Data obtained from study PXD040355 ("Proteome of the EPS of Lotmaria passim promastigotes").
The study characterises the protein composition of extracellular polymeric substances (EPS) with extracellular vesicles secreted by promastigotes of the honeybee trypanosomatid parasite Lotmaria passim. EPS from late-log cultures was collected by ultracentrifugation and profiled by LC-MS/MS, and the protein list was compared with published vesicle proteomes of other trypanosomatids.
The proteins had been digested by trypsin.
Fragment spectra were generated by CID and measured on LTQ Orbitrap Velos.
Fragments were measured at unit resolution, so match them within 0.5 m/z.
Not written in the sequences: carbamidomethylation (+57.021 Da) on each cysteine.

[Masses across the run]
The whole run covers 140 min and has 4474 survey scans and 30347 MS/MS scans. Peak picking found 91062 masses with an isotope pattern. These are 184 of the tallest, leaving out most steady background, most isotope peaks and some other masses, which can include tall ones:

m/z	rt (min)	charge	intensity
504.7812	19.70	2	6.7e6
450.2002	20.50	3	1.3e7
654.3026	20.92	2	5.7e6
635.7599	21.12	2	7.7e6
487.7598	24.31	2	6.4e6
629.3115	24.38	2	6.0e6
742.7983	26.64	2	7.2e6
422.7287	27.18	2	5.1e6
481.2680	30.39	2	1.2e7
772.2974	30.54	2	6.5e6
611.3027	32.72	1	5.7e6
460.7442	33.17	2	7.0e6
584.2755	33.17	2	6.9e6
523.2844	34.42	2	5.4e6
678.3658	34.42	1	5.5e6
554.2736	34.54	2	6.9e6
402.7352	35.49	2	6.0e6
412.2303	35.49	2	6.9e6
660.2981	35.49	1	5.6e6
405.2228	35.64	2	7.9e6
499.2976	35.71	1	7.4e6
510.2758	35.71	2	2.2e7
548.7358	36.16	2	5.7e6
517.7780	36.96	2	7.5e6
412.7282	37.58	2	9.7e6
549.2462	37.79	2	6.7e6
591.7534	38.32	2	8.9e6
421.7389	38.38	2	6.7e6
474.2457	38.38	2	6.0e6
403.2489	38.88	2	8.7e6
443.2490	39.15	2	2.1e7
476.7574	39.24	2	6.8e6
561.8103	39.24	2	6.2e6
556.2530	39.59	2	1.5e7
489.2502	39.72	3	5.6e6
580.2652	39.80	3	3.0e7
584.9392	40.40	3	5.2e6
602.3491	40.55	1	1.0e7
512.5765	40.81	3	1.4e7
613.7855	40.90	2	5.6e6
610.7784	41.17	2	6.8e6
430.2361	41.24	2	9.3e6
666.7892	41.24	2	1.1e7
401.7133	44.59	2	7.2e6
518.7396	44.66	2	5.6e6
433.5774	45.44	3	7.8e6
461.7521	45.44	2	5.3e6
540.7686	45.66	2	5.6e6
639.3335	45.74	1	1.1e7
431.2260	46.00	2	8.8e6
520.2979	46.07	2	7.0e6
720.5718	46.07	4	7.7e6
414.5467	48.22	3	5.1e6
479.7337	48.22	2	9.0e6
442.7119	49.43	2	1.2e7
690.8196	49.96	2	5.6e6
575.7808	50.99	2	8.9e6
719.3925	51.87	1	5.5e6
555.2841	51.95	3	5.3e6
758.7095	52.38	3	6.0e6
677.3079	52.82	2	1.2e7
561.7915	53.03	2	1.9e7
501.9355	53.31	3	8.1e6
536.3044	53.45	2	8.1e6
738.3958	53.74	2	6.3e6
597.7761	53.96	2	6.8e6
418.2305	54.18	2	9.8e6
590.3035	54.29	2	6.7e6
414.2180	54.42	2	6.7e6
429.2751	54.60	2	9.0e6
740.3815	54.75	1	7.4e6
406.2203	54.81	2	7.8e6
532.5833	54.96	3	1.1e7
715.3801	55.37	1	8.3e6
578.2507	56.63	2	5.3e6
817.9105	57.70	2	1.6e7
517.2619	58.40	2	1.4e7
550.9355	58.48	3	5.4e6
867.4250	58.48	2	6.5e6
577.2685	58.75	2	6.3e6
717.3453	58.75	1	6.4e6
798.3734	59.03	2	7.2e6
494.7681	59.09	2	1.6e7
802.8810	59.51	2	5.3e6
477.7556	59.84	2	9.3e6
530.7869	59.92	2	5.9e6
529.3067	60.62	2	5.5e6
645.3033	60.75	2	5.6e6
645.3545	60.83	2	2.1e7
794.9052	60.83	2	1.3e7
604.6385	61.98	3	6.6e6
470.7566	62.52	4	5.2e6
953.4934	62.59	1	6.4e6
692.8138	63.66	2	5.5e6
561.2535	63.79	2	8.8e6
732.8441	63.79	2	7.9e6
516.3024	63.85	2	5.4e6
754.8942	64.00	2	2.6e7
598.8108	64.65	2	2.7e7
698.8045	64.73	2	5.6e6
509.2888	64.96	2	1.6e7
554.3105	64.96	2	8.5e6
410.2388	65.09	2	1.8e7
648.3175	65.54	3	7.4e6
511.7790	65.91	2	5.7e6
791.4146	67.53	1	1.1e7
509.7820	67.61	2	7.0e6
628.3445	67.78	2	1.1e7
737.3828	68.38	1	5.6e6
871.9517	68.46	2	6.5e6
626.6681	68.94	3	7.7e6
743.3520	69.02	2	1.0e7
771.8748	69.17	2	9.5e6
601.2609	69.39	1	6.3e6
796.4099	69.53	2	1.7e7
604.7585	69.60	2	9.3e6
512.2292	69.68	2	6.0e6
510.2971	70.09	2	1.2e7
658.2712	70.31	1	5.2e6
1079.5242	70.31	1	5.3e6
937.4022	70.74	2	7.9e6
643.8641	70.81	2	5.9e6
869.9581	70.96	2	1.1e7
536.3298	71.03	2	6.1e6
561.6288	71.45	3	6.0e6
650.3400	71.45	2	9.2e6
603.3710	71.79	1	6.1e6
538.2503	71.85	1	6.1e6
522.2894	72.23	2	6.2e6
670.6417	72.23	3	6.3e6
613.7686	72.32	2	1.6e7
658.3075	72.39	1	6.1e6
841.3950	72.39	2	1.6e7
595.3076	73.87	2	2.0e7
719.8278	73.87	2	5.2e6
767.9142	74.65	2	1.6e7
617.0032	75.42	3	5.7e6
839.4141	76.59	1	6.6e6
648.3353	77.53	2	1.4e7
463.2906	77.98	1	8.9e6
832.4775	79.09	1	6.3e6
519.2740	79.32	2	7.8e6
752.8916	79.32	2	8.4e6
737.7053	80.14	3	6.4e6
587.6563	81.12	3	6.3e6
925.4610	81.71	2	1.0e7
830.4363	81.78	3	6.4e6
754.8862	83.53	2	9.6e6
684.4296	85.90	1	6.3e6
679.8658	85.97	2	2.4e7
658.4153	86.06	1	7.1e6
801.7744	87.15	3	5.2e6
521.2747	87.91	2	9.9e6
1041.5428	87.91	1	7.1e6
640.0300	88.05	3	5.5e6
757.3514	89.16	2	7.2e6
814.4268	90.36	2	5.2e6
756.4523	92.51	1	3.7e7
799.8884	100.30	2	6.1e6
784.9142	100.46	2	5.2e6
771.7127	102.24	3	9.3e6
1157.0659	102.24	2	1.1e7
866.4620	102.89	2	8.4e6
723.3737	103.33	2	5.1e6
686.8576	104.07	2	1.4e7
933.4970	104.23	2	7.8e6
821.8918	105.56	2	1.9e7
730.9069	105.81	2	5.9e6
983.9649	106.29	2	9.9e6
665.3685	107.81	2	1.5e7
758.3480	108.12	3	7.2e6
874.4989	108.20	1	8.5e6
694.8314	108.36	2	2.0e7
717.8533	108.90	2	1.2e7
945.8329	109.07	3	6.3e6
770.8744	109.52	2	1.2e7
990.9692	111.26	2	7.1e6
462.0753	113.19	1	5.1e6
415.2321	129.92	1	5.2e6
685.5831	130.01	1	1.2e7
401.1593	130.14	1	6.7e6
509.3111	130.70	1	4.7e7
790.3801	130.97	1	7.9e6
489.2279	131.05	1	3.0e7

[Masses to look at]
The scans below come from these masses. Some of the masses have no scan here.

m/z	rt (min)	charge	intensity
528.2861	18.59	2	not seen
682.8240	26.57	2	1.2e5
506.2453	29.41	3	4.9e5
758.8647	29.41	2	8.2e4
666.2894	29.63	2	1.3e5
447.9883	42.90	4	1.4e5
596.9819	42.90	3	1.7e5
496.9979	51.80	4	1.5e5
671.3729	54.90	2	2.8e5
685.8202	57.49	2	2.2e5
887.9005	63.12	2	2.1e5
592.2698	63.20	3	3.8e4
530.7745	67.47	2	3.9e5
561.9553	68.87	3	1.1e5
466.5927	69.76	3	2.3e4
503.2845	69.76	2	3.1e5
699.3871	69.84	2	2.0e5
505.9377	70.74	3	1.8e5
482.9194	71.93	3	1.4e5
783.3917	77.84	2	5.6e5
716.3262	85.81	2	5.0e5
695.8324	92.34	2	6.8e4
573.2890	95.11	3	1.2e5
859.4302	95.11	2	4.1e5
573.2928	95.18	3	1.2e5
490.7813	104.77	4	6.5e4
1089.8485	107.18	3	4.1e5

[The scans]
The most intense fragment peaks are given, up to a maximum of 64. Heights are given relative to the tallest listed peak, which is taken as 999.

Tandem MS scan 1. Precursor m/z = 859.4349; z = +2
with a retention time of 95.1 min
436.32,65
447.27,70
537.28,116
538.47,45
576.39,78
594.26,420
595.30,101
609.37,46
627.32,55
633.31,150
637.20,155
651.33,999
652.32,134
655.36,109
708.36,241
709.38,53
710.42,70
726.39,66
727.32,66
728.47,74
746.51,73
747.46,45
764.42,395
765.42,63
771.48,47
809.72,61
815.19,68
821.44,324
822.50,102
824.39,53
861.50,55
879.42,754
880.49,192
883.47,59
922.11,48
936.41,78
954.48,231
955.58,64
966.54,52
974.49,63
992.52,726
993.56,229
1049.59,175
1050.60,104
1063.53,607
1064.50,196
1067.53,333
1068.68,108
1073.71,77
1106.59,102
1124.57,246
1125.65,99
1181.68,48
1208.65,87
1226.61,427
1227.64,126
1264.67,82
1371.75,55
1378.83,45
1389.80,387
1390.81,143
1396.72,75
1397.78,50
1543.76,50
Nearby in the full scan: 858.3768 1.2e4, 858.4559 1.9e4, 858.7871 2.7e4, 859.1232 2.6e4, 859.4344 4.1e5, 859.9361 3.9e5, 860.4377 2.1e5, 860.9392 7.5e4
Peak assignments: y3 at 436.32, y4 at 537.28, y4 13C at 538.47, y5-H2O at 576.39, y5 at 594.26, y5 13C at 595.30, a6 at 627.32, y6-H2O at 633.31, b6-H2O at 637.20, y6 at 651.33, y6 13C at 652.32, b6 at 655.36, b7-H2O at 708.36, b7-H2O 13C at 709.38, b7 at 726.39, y7-H2O at 746.51, y7 at 764.42, y7 13C at 765.42, b8-H2O at 821.44, b8-H2O 13C at 822.50, y8-H2O at 861.50, y8 at 879.42, y8 13C at 880.49, b9-H2O at 936.41, b9 at 954.48, b9 13C at 955.58, y9-H2O at 974.49, y9 at 992.52, y9 13C at 993.56, b10-H2O at 1049.59, b10-H2O 13C at 1050.60, y10 at 1063.53, y10 13C at 1064.50, b10 at 1067.53, b10 13C at 1068.68, b11-H2O at 1106.59, b11 at 1124.57, b11 13C at 1125.65, b12 at 1181.68, y11-H2O at 1208.65, y11 at 1226.61, y11 13C at 1227.64, b13-H2O at 1264.67, y12-H2O at 1371.75, y12 at 1389.80, y12 13C at 1390.81, b14 at 1396.72, b14 13C at 1397.78, b15 at 1543.76
Peptide matches:
1. ATGVYYALDLGGTNFR | 99%

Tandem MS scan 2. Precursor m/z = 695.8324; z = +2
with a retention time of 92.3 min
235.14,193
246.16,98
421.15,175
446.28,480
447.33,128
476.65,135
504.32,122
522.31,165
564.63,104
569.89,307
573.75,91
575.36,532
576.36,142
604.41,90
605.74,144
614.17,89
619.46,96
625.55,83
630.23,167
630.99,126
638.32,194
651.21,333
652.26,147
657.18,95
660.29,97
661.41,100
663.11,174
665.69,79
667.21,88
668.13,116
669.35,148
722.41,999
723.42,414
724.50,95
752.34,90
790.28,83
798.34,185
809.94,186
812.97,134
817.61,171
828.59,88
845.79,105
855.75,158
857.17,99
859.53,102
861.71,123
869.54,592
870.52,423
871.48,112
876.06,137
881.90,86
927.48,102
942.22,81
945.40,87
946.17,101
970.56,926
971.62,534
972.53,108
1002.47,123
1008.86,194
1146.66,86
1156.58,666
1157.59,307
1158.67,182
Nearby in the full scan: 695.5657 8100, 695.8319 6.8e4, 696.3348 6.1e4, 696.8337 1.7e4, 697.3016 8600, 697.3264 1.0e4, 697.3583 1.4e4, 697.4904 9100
Peak assignments: b2 at 235.14, y2 at 246.16, b4 at 421.15, y4 at 446.28, y4 13C at 447.33, b5-H2O at 504.32, b5 at 522.31, y5 at 575.36, y5 13C at 576.36, b6 at 669.35, y6 at 722.41, y6 13C at 723.42, b7-H2O at 798.34, y7 at 869.54, y7 13C at 870.52, b8-H2O at 927.48, b8 at 945.40, y8 at 970.56, y8 13C at 971.62, y10 at 1156.58, y10 13C at 1157.59
Peptide matches:
1. YAGETFFESLAR | 99%

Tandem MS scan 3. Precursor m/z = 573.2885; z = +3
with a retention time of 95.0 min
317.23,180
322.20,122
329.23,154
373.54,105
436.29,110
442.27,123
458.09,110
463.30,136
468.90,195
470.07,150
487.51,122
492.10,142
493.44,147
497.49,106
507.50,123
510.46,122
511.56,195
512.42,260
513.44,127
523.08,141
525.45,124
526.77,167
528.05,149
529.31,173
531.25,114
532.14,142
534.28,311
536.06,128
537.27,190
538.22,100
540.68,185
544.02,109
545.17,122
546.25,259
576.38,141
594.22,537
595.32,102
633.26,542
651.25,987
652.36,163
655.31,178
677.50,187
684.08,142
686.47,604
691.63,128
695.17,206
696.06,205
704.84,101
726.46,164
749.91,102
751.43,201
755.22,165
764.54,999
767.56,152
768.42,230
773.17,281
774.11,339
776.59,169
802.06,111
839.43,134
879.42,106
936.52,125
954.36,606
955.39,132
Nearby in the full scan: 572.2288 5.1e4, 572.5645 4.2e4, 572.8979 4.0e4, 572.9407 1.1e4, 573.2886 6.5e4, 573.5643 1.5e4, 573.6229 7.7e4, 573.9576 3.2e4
The same neutral mass as scan 1, in a different charge state and at about the same time. Recurring here: that scan's b6, b9, y3, y4, y5, y6 and y8.
Peak assignments: y2 at 322.20, b4 at 329.23, y3 at 436.29, b10^2 at 534.28, y4 at 537.27, y5 at 594.22, y5 13C at 595.32, y6-H2O or b13-H2O^2 at 633.26, y6 at 651.25, y6 13C at 652.36, b6 at 655.31, y12-H2O^2 at 686.47, y7 or y14-H2O^2 at 764.54, b8 at 839.43, y8 at 879.42, b9 at 954.36, b9 13C at 955.39
Peptide matches:
1. ATGVYYALDLGGTNFR | 99%

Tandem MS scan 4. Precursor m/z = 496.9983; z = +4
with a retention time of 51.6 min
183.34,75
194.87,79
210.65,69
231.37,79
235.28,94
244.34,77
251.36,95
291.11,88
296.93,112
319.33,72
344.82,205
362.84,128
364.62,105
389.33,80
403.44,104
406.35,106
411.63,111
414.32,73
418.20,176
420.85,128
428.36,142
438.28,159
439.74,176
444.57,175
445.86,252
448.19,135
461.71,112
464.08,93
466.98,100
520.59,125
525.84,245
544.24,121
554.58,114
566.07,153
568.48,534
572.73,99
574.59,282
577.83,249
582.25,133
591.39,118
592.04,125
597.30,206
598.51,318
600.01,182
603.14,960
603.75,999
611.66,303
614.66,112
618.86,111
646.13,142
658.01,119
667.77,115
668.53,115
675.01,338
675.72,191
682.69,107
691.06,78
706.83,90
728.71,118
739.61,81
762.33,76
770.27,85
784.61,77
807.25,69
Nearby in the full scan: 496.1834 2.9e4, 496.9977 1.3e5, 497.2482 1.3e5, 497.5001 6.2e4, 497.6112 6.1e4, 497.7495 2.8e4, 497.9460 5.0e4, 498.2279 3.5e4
Peak assignments: none
Peptide matches: not identified

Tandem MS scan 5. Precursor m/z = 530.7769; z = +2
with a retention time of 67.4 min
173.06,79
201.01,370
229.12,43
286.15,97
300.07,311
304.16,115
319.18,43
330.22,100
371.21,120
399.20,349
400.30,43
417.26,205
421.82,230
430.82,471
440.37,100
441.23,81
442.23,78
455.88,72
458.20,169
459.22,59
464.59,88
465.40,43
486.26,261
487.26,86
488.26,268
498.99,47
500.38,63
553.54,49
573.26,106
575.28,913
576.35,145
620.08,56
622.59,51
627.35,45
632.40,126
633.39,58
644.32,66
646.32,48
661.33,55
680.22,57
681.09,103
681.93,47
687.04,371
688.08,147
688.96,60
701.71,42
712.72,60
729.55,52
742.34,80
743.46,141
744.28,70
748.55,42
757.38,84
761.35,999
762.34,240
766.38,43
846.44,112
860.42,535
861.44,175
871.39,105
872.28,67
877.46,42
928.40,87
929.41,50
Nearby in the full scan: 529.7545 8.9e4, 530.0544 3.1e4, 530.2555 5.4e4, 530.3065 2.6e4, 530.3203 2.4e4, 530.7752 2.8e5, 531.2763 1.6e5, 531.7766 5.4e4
Peak assignments: a2 at 173.06, b2 at 201.01, y2-H2O at 286.15, b3 at 300.07, y2 at 304.16, y3-H2O at 399.20, y3-H2O 13C at 400.30, y3 at 417.26, y7-H2O^2 at 421.82, y7^2 at 430.82, a4 at 458.20, b4 at 486.26, b4 13C at 487.26, y4 at 488.26, b5 at 573.26, y5 at 575.28, y5 13C at 576.35, b6 at 644.32, b7 at 757.38, y6 at 761.35, y6 13C at 762.34, y7 at 860.42, y7 13C at 861.44
Peptide matches:
1. AEVWSALER | 99%

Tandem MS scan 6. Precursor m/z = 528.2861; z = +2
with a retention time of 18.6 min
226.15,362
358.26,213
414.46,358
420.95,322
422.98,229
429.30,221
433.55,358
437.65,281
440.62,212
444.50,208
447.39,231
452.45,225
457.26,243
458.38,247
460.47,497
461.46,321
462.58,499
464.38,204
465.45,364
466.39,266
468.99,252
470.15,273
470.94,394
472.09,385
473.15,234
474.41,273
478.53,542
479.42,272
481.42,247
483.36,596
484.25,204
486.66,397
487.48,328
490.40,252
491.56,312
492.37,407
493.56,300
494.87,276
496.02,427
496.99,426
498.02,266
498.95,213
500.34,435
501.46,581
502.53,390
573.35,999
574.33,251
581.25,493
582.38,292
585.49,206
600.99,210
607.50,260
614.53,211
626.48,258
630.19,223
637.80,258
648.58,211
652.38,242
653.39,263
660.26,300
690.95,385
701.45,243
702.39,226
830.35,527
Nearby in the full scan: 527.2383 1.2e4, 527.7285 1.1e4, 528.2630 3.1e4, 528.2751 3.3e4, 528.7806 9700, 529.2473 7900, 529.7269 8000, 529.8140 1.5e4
Peak assignments: none
Peptide matches: unassigned

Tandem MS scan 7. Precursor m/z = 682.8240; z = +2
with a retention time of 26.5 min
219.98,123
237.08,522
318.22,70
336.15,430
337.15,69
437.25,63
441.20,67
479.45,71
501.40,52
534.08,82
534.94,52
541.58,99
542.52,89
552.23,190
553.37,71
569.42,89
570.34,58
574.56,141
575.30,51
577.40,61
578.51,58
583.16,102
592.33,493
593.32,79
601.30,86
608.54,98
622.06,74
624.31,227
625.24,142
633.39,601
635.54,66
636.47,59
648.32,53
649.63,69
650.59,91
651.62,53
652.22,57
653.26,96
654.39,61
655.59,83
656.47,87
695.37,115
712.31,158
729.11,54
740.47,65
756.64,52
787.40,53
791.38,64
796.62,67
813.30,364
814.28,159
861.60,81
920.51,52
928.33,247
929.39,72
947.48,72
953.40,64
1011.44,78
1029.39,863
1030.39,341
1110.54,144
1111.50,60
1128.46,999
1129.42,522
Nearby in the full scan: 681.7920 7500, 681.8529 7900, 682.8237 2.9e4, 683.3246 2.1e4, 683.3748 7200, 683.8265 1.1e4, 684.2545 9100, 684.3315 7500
Peak assignments: none
Peptide matches: no reliable match

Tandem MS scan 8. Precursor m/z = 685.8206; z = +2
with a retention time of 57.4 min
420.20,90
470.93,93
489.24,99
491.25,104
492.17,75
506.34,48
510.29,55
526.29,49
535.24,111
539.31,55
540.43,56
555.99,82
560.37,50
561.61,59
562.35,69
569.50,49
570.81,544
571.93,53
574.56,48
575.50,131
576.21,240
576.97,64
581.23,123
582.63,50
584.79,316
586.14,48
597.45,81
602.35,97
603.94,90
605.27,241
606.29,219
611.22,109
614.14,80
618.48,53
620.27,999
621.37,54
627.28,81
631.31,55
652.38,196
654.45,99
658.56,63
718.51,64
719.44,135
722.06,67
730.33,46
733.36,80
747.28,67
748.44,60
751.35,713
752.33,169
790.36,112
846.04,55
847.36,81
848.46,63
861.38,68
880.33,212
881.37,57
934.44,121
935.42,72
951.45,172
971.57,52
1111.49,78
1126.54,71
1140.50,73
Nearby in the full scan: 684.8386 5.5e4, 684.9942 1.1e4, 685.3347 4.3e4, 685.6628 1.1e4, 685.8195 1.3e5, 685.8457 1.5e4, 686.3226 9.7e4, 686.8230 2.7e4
Peak assignments: none
Peptide matches: not identified

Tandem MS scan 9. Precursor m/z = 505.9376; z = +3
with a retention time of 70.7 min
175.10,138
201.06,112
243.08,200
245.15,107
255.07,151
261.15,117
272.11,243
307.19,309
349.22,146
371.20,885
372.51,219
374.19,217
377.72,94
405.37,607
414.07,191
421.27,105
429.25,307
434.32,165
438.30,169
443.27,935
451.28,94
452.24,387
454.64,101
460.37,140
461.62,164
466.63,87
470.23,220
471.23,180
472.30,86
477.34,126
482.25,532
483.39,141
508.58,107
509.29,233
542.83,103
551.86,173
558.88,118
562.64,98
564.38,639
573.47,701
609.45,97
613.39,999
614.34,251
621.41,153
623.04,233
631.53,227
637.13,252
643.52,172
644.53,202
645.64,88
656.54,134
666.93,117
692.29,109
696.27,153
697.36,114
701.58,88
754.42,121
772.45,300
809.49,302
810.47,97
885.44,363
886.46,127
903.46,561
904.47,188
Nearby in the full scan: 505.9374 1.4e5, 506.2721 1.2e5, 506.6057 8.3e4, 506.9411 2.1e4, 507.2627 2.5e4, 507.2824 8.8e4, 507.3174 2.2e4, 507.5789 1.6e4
Peak assignments: y1 at 175.10, y2 at 272.11, y5^2 at 307.19, y3 at 371.20, b7-H2O^2 at 377.72, y4-H2O at 482.25, y4-H2O 13C at 483.39, y10^2 at 558.88, b10-H2O^2 at 564.38, b10^2 at 573.47, y5 at 613.39, b11^2 at 623.04, b7-H2O at 754.42, b7 at 772.45, b8-H2O or y8-NH3 at 885.44, b8 at 903.46, b8 13C at 904.47
Peptide matches:
1. VHYTIGTMIEVPR | 99%

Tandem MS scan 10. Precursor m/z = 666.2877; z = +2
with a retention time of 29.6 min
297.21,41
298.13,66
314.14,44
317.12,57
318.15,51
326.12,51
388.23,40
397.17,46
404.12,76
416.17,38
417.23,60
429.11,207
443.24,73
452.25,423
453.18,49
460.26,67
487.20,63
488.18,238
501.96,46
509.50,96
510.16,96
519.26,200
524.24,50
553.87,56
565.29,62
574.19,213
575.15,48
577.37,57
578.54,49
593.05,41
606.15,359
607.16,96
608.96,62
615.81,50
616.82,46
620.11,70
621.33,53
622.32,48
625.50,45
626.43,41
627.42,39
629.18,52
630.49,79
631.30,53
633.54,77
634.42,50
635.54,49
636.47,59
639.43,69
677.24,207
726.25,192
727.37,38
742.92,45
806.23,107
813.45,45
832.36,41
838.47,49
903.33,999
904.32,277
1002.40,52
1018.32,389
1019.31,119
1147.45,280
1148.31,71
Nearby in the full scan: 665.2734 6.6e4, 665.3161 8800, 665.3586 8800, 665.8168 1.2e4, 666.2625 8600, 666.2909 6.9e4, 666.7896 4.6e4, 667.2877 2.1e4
Peak assignments: b3 at 314.14, y3 at 404.12, b4 at 429.11, y8^2 at 452.25, y9^2 at 509.50, y4 at 519.26, y10^2 at 574.19, y5 at 606.15, y5 13C at 607.16, y6 at 677.24, b7 at 726.25, b7 13C at 727.37, y7 at 806.23, y8 at 903.33, y8 13C at 904.32, y9 at 1018.32, y9 13C at 1019.31, y10 at 1147.45, y10 13C at 1148.31
Peptide matches:
1. AIEDPEASDNDR | 99%

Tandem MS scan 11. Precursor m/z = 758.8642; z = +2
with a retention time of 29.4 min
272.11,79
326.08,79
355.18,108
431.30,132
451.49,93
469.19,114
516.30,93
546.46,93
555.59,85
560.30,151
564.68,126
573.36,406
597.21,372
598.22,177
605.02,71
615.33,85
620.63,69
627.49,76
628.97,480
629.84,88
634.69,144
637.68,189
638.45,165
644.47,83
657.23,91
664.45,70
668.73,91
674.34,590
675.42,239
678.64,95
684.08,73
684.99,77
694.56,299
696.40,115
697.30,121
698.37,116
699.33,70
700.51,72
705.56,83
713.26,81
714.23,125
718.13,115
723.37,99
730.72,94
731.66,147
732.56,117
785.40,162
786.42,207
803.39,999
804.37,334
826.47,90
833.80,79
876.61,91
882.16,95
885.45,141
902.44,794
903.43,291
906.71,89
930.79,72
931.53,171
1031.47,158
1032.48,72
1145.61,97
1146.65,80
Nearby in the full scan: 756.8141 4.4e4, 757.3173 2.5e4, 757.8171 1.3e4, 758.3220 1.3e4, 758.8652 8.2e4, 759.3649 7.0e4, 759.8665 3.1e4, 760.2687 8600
Peak assignments: y3 at 431.30, b4-NH3 at 469.19, y8^2 at 516.30, y4 at 560.30, y9^2 at 573.36, b5-H2O at 597.21, b5 at 615.33, y10-H2O^2 at 628.97, y5 at 674.34, y5 13C at 675.42, y11^2 at 694.56, b6-H2O at 696.40, b6-NH3 at 697.30, b6 at 714.23, y6-H2O at 785.40, y6 at 803.39, y6 13C at 804.37, y7-NH3 at 885.45, y7 at 902.44, y7 13C at 903.43, y8 at 1031.47, y8 13C at 1032.48, y9 at 1145.61, y9 13C at 1146.65
Peptide matches:
1. ELENEVENEQKR | 99%

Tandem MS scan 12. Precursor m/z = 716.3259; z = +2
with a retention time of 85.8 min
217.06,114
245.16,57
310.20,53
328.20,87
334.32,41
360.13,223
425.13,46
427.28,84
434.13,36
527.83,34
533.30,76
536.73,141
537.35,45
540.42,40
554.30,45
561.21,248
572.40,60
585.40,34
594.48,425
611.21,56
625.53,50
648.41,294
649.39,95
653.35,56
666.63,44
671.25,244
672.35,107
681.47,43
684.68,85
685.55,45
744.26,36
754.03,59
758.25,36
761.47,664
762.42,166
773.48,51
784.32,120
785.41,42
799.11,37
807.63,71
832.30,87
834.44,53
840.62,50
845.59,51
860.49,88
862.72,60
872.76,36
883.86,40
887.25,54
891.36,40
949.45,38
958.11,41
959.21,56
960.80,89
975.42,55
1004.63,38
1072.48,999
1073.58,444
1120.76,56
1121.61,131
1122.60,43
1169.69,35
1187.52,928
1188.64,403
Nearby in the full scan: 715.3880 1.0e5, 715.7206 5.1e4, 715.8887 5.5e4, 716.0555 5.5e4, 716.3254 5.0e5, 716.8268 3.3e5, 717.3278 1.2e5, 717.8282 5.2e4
Peak assignments: a2 at 217.06, b2 at 245.16, b3 at 360.13, y3 at 434.13, y4 at 533.30, y9^2 at 536.73, b5-H2O at 554.30, b5 at 572.40, y10^2 at 594.48, y5 at 648.41, y5 13C at 649.39, b6-H2O at 653.35, b6 at 671.25, b6 13C at 672.35, y6 at 761.47, y6 13C at 762.42, b7 at 784.32, b7 13C at 785.41, y7 at 860.49, y8 at 975.42, y9 at 1072.48, y9 13C at 1073.58, y10 at 1187.52, y10 13C at 1188.64
Peptide matches:
1. IMDPDVIDVDHY | 99%

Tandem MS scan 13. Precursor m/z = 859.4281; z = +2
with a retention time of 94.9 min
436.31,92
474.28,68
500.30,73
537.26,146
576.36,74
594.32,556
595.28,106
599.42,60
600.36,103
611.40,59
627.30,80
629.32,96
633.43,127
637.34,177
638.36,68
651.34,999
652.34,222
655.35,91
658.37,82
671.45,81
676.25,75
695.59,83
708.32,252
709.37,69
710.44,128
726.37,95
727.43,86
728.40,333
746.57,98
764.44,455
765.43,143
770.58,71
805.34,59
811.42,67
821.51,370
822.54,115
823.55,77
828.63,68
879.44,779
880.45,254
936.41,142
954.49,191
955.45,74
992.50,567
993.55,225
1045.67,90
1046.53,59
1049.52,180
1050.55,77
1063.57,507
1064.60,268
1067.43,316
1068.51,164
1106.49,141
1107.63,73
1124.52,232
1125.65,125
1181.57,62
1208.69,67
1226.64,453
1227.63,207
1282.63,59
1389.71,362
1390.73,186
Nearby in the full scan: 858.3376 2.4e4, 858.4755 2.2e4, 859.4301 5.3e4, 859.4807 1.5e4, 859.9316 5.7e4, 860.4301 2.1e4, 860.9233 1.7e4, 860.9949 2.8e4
The same neutral mass as scan 3, in a different charge state and at about the same time. Shared peaks include scan 3's b6, b9, y3, y4, y5, y6 and y8.
Peak assignments: y3 at 436.31, b5-H2O at 474.28, y4 at 537.26, y5-H2O at 576.36, y5 at 594.32, y5 13C at 595.28, a6 at 627.30, b6-H2O at 637.34, b6-H2O 13C at 638.36, y6 at 651.34, y6 13C at 652.34, b6 at 655.35, y12^2 at 695.59, b7-H2O at 708.32, b7 at 726.37, y7 at 764.44, y7 13C at 765.43, a8 at 811.42, b8-H2O at 821.51, b8-H2O 13C at 822.54, y8 at 879.44, y8 13C at 880.45, b9-H2O at 936.41, b9 at 954.49, b9 13C at 955.45, y9 at 992.50, y9 13C at 993.55, b10-H2O at 1049.52, y10 at 1063.57, y10 13C at 1064.60, b10 at 1067.43, b10 13C at 1068.51, b11-H2O at 1106.49, b11-H2O 13C at 1107.63, b11 at 1124.52, b11 13C at 1125.65, b12 at 1181.57, y11-H2O at 1208.69, y11 at 1226.64, y11 13C at 1227.63, b13 at 1282.63, y12 at 1389.71, y12 13C at 1390.73
Peptide matches:
1. ATGVYYALDLGGTNFR | 99%

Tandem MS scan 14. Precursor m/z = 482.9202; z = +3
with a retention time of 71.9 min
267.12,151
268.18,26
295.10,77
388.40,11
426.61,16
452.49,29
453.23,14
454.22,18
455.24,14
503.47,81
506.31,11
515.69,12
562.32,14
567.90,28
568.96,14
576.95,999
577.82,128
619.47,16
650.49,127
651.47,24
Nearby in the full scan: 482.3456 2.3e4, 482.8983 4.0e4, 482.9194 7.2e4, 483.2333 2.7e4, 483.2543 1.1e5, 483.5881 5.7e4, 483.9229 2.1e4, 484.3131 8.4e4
Peak assignments: a2 at 267.12, b2 at 295.10, y9^2 at 503.47, y10-H2O^2 at 567.90, y10^2 at 576.95, y11^2 at 650.49
Peptide matches:
1. FFFTEGVIACKK | 99%

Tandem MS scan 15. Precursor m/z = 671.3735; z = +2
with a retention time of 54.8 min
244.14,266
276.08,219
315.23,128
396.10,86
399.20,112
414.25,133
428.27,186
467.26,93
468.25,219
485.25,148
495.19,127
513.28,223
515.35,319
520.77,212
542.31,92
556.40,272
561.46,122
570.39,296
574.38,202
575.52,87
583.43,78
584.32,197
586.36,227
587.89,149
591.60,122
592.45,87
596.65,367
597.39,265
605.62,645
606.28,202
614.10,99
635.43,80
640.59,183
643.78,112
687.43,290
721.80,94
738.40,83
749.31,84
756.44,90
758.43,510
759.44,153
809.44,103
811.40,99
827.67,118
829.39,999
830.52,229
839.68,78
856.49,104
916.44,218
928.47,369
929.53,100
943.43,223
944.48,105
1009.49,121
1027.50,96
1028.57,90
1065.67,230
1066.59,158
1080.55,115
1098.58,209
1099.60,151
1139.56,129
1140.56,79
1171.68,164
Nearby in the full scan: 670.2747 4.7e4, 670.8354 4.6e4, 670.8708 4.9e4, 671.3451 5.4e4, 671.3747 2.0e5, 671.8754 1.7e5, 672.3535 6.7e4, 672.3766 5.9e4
Peak assignments: y2 at 244.14, y3 at 315.23, b5-H2O at 396.10, b5 at 414.25, y4 at 428.27, a6 at 485.25, b6-H2O at 495.19, b6 at 513.28, y5 at 515.35, b7 at 584.32, y6 at 586.36, y7 at 687.43, b9-H2O at 738.40, b9 at 756.44, y8 at 758.43, y8 13C at 759.44, b10-H2O at 809.44, y9 at 829.39, y9 13C at 830.52, y10 at 928.47, y10 13C at 929.53, b12-H2O at 1009.49, b12 at 1027.50, b13-H2O at 1080.55, b13 at 1098.58, b13 13C at 1099.60, y13 at 1171.68
Peptide matches:
1. AVGGEVAATASLAPK | 99%

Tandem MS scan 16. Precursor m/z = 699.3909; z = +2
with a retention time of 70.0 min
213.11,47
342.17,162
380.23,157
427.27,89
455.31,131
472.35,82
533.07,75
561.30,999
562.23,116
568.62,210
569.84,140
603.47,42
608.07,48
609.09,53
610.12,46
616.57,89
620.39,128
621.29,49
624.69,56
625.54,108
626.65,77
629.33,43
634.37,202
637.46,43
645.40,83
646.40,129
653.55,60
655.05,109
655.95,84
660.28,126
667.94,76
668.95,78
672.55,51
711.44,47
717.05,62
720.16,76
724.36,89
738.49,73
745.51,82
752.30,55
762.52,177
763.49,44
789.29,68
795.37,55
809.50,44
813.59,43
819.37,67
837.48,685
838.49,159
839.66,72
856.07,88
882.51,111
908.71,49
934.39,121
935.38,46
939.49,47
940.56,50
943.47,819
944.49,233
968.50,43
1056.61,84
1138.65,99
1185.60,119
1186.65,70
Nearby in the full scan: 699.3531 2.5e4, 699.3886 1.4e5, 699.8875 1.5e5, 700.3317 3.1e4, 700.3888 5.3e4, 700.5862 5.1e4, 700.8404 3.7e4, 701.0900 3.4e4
Peak assignments: b2 at 213.11, b3 at 342.17, a4 at 427.27, b4 at 455.31, y9^2 at 472.35, y5 at 561.30, y5 13C at 562.23, y6 at 660.28, b7 at 738.49, a8 at 809.50, b8-H2O at 819.37, b8 at 837.48, b8 13C at 838.49, b9 at 934.39, b9 13C at 935.38, y9 at 943.47, y9 13C at 944.49, y10 at 1056.61, y11 at 1185.60, y11 13C at 1186.65
Peptide matches:
1. IVEIPGEVPPGKY | 99%

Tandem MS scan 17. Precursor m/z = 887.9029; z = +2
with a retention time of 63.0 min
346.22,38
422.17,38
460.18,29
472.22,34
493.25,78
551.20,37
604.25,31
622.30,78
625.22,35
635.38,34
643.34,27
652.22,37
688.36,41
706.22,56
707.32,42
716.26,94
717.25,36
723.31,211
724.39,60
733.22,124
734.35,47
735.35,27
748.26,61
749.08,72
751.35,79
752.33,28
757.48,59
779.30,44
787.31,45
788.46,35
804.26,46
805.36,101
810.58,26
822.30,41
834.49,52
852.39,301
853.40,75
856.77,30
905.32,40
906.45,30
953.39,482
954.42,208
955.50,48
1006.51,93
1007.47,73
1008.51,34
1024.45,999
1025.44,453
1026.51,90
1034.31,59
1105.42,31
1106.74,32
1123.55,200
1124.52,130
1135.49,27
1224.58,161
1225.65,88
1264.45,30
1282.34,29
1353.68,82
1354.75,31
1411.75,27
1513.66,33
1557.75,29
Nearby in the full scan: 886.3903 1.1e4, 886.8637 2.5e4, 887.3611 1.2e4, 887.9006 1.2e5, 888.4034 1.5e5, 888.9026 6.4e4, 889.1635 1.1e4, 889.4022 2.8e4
Peak assignments: y3 at 346.22, b3 at 422.17, y4 at 493.25, b4 at 551.20, y5-H2O at 604.25, y5 at 622.30, b5 at 652.22, y6-NH3 at 706.22, y6 at 723.31, y6 13C at 724.39, b6-H2O at 733.22, b6 at 751.35, b6 13C at 752.33, y13^2 at 757.48, b7-H2O at 804.26, b7-NH3 or y14-H2O^2 at 805.36, b7 at 822.30, y7 at 852.39, y7 13C at 853.40, b8-H2O at 905.32, y8 at 953.39, y8 13C at 954.42, y9-H2O at 1006.51, y9 at 1024.45, y9 13C at 1025.44, b9-H2O at 1034.31, y10 at 1123.55, y10 13C at 1124.52, b10-H2O at 1135.49, y11 at 1224.58, y11 13C at 1225.65, b11-H2O at 1264.45, y12 at 1353.68, y12 13C at 1354.75, y13 at 1513.66, b13 at 1557.75
Peptide matches:
1. FNCETVATETEFQAK | 99%

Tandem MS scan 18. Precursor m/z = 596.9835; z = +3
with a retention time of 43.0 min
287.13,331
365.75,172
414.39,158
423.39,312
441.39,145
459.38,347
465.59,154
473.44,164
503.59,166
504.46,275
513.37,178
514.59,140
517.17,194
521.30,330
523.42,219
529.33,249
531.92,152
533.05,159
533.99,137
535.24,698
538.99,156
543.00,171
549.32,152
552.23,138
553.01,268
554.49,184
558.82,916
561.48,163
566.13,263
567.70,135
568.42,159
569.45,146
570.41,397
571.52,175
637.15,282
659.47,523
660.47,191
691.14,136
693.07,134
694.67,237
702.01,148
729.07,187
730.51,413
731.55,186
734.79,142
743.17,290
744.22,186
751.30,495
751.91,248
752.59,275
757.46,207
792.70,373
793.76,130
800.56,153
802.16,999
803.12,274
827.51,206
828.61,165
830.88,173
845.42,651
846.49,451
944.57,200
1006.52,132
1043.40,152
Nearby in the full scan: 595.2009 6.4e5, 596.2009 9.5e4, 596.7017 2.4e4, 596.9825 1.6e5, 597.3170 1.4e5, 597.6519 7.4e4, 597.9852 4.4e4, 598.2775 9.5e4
Peak assignments: b8-H2O^2 or y8-H2O^2 at 414.39, y8^2 or b8^2 at 423.39, b5 at 517.17, y10^2 at 523.42, y15^3 at 535.24, y16^3 at 558.82, y12^2 at 637.15, y13^2 at 694.67, y14^2 at 751.30, y15^2 at 802.16, y8 or b8 at 845.42, y9 or b9 at 944.57
Peptide matches:
1. DATNDKVTVEAAEAVKK | 85%

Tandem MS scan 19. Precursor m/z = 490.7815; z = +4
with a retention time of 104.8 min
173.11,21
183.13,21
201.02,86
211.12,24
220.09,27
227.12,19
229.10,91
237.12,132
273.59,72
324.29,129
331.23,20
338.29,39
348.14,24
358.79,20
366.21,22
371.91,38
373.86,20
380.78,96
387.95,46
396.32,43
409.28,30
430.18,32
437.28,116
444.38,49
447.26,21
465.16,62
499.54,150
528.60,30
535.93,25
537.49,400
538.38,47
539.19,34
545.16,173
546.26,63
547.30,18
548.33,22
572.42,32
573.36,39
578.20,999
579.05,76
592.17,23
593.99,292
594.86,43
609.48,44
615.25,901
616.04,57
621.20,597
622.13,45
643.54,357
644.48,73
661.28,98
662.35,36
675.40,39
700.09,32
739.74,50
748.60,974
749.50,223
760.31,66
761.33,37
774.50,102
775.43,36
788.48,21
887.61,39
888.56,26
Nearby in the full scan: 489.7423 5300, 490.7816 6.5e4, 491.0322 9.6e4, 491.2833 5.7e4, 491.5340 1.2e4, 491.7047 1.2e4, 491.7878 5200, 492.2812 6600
Peak assignments: a2 at 201.02, b2-H2O at 211.12, b2 at 229.10, y6^2 at 380.78, y3 at 409.28, y7^2 or a4 at 437.28, b8^2 at 444.38, b4-H2O at 447.26, b4 at 465.16, y13^3 at 499.54, y9^2 at 537.49, y14^3 at 545.16, y15^3 at 578.20, y10^2 at 593.99, y16^3 at 621.20, y11^2 at 643.54, y5 at 661.28, y5 13C at 662.35, b6 at 675.40, y12^2 at 700.09, y13^2 at 748.60, y6 at 760.31, y6 13C at 761.33, b7 at 774.50, b7 13C at 775.43, b8 at 887.61, b8 13C at 888.56
Peptide matches:
1. VEVHPLVLLSLVDHYAR | 99%

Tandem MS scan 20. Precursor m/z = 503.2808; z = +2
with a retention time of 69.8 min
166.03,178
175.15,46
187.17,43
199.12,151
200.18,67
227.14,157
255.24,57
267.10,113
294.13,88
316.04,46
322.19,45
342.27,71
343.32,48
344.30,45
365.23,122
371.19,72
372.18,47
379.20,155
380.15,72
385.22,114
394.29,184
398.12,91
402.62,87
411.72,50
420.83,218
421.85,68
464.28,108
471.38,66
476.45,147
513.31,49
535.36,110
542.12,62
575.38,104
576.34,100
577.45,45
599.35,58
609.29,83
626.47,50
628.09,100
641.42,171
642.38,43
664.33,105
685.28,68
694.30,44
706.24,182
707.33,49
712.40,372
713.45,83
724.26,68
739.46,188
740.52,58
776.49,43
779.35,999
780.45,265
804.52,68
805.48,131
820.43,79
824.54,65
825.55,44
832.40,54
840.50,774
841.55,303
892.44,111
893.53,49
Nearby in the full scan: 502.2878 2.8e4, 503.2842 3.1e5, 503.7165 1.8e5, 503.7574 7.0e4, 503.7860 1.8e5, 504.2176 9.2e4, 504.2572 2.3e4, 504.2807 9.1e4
Peak assignments: y1 at 166.03, a2 at 199.12, b2 at 227.14, y2 at 294.13, b3 at 342.27, y3 at 365.23, b8^2 at 420.83, y4 at 464.28, b4 at 471.38, y5 at 535.36, b6 at 641.42, b6 13C at 642.38, y6 at 664.33, b7-H2O at 694.30, b7 at 712.40, b7 13C at 713.45, y7 at 779.35, y7 13C at 780.45, b8 at 840.50, b8 13C at 841.55, y8 at 892.44, y8 13C at 893.53
Peptide matches:
1. ILDEAVAKF | 99%

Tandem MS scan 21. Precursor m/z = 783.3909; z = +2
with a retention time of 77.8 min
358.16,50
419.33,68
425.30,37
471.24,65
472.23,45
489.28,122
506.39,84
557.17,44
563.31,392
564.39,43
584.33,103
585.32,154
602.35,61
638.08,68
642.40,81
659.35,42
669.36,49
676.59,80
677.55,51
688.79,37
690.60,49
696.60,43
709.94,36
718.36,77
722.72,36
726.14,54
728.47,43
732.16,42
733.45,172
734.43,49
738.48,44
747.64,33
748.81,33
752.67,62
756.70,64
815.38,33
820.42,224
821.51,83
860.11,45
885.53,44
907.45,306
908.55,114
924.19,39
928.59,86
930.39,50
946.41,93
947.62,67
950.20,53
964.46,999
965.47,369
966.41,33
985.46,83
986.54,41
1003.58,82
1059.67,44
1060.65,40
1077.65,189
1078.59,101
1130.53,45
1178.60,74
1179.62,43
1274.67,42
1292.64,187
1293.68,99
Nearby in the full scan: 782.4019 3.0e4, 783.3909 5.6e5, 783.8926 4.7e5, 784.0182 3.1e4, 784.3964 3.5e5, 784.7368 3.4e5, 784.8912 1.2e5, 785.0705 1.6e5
Peak assignments: y3 at 419.33, b4-H2O at 471.24, b4 at 489.28, y4 at 506.39, y5 at 563.31, y5 13C at 564.39, b5-H2O at 584.33, b5-NH3 at 585.32, b5 at 602.35, b6-NH3 at 642.40, y6 at 676.59, b7-H2O at 728.47, y7 at 733.45, y7 13C at 734.43, b8-H2O at 815.38, y8 at 820.42, y8 13C at 821.51, y9 at 907.45, y9 13C at 908.55, y10-H2O at 946.41, y10 at 964.46, y10 13C at 965.47, b10-H2O at 985.46, b10 at 1003.58, y11-H2O at 1059.67, y11 at 1077.65, y11 13C at 1078.59, b12-NH3 at 1130.53, y12 at 1178.60, y12 13C at 1179.62, y13-H2O at 1274.67, y13 at 1292.64, y13 13C at 1293.68
Peptide matches:
1. ICNTLGSSGIGSMLR | 99%

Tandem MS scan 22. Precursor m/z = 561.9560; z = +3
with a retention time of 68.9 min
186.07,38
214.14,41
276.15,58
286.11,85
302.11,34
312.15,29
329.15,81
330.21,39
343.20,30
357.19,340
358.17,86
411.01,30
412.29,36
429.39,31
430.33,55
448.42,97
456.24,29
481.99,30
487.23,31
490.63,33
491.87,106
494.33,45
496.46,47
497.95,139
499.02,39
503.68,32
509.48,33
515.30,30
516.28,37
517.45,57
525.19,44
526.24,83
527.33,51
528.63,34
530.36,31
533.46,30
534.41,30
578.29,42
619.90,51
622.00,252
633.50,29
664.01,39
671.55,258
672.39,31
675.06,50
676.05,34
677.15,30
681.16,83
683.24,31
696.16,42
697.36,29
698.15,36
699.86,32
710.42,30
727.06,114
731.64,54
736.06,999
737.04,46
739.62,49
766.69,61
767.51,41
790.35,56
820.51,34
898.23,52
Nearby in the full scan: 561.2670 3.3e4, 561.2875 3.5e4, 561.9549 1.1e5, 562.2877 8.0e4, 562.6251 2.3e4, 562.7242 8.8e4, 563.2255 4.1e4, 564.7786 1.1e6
Peak assignments: none
Peptide matches: unidentified

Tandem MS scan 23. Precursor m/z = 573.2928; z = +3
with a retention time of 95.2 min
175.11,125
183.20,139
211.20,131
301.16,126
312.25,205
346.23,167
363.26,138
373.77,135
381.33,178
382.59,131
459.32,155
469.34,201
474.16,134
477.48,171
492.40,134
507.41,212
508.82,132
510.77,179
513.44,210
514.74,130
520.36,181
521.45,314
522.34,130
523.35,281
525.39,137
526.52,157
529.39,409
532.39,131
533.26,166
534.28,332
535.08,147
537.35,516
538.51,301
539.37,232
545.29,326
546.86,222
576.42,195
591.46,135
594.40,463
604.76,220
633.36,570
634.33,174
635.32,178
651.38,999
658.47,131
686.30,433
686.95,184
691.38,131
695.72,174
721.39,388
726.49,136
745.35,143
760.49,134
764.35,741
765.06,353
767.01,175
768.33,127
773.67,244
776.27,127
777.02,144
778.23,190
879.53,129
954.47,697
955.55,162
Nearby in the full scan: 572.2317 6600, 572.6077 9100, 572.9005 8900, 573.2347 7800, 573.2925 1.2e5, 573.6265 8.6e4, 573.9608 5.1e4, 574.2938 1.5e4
The same neutral mass as scan 1, in a different charge state and at about the same time. Recurring here: scan 1's b7, b9, y4, y5, y6, y7 and y8.
Peak assignments: y1 at 175.11, y10^2 at 532.39, b10^2 at 534.28, y4 at 537.35, b12^2 at 591.46, y5 at 594.40, y6 at 651.38, y12^2 at 695.72, b7 at 726.49, y7 at 764.35, y14^2 at 773.67, y8 at 879.53, b9 at 954.47, b9 13C at 955.55
Peptide matches:
1. ATGVYYALDLGGTNFR | 99%

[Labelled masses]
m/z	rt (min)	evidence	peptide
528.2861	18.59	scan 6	unlabelled
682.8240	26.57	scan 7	unlabelled
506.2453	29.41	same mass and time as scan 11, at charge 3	ELENEVENEQKR
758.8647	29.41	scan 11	ELENEVENEQKR
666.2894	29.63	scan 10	AIEDPEASDNDR
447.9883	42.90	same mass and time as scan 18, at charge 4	DATNDKVTVEAAEAVKK
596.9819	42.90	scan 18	DATNDKVTVEAAEAVKK
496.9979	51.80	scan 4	unlabelled
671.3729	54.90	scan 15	AVGGEVAATASLAPK
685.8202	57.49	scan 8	unlabelled
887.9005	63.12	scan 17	FNCETVATETEFQAK
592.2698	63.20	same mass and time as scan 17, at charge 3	FNCETVATETEFQAK
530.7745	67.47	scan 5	AEVWSALER
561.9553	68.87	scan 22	unlabelled
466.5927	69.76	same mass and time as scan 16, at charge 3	IVEIPGEVPPGKY
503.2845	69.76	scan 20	ILDEAVAKF
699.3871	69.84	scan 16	IVEIPGEVPPGKY
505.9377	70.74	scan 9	VHYTIGTMIEVPR
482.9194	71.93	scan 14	FFFTEGVIACKK
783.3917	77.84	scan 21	ICNTLGSSGIGSMLR
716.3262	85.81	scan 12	IMDPDVIDVDHY
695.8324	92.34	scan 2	YAGETFFESLAR
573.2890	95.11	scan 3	ATGVYYALDLGGTNFR
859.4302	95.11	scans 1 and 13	ATGVYYALDLGGTNFR
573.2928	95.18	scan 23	ATGVYYALDLGGTNFR
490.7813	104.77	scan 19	VEVHPLVLLSLVDHYAR
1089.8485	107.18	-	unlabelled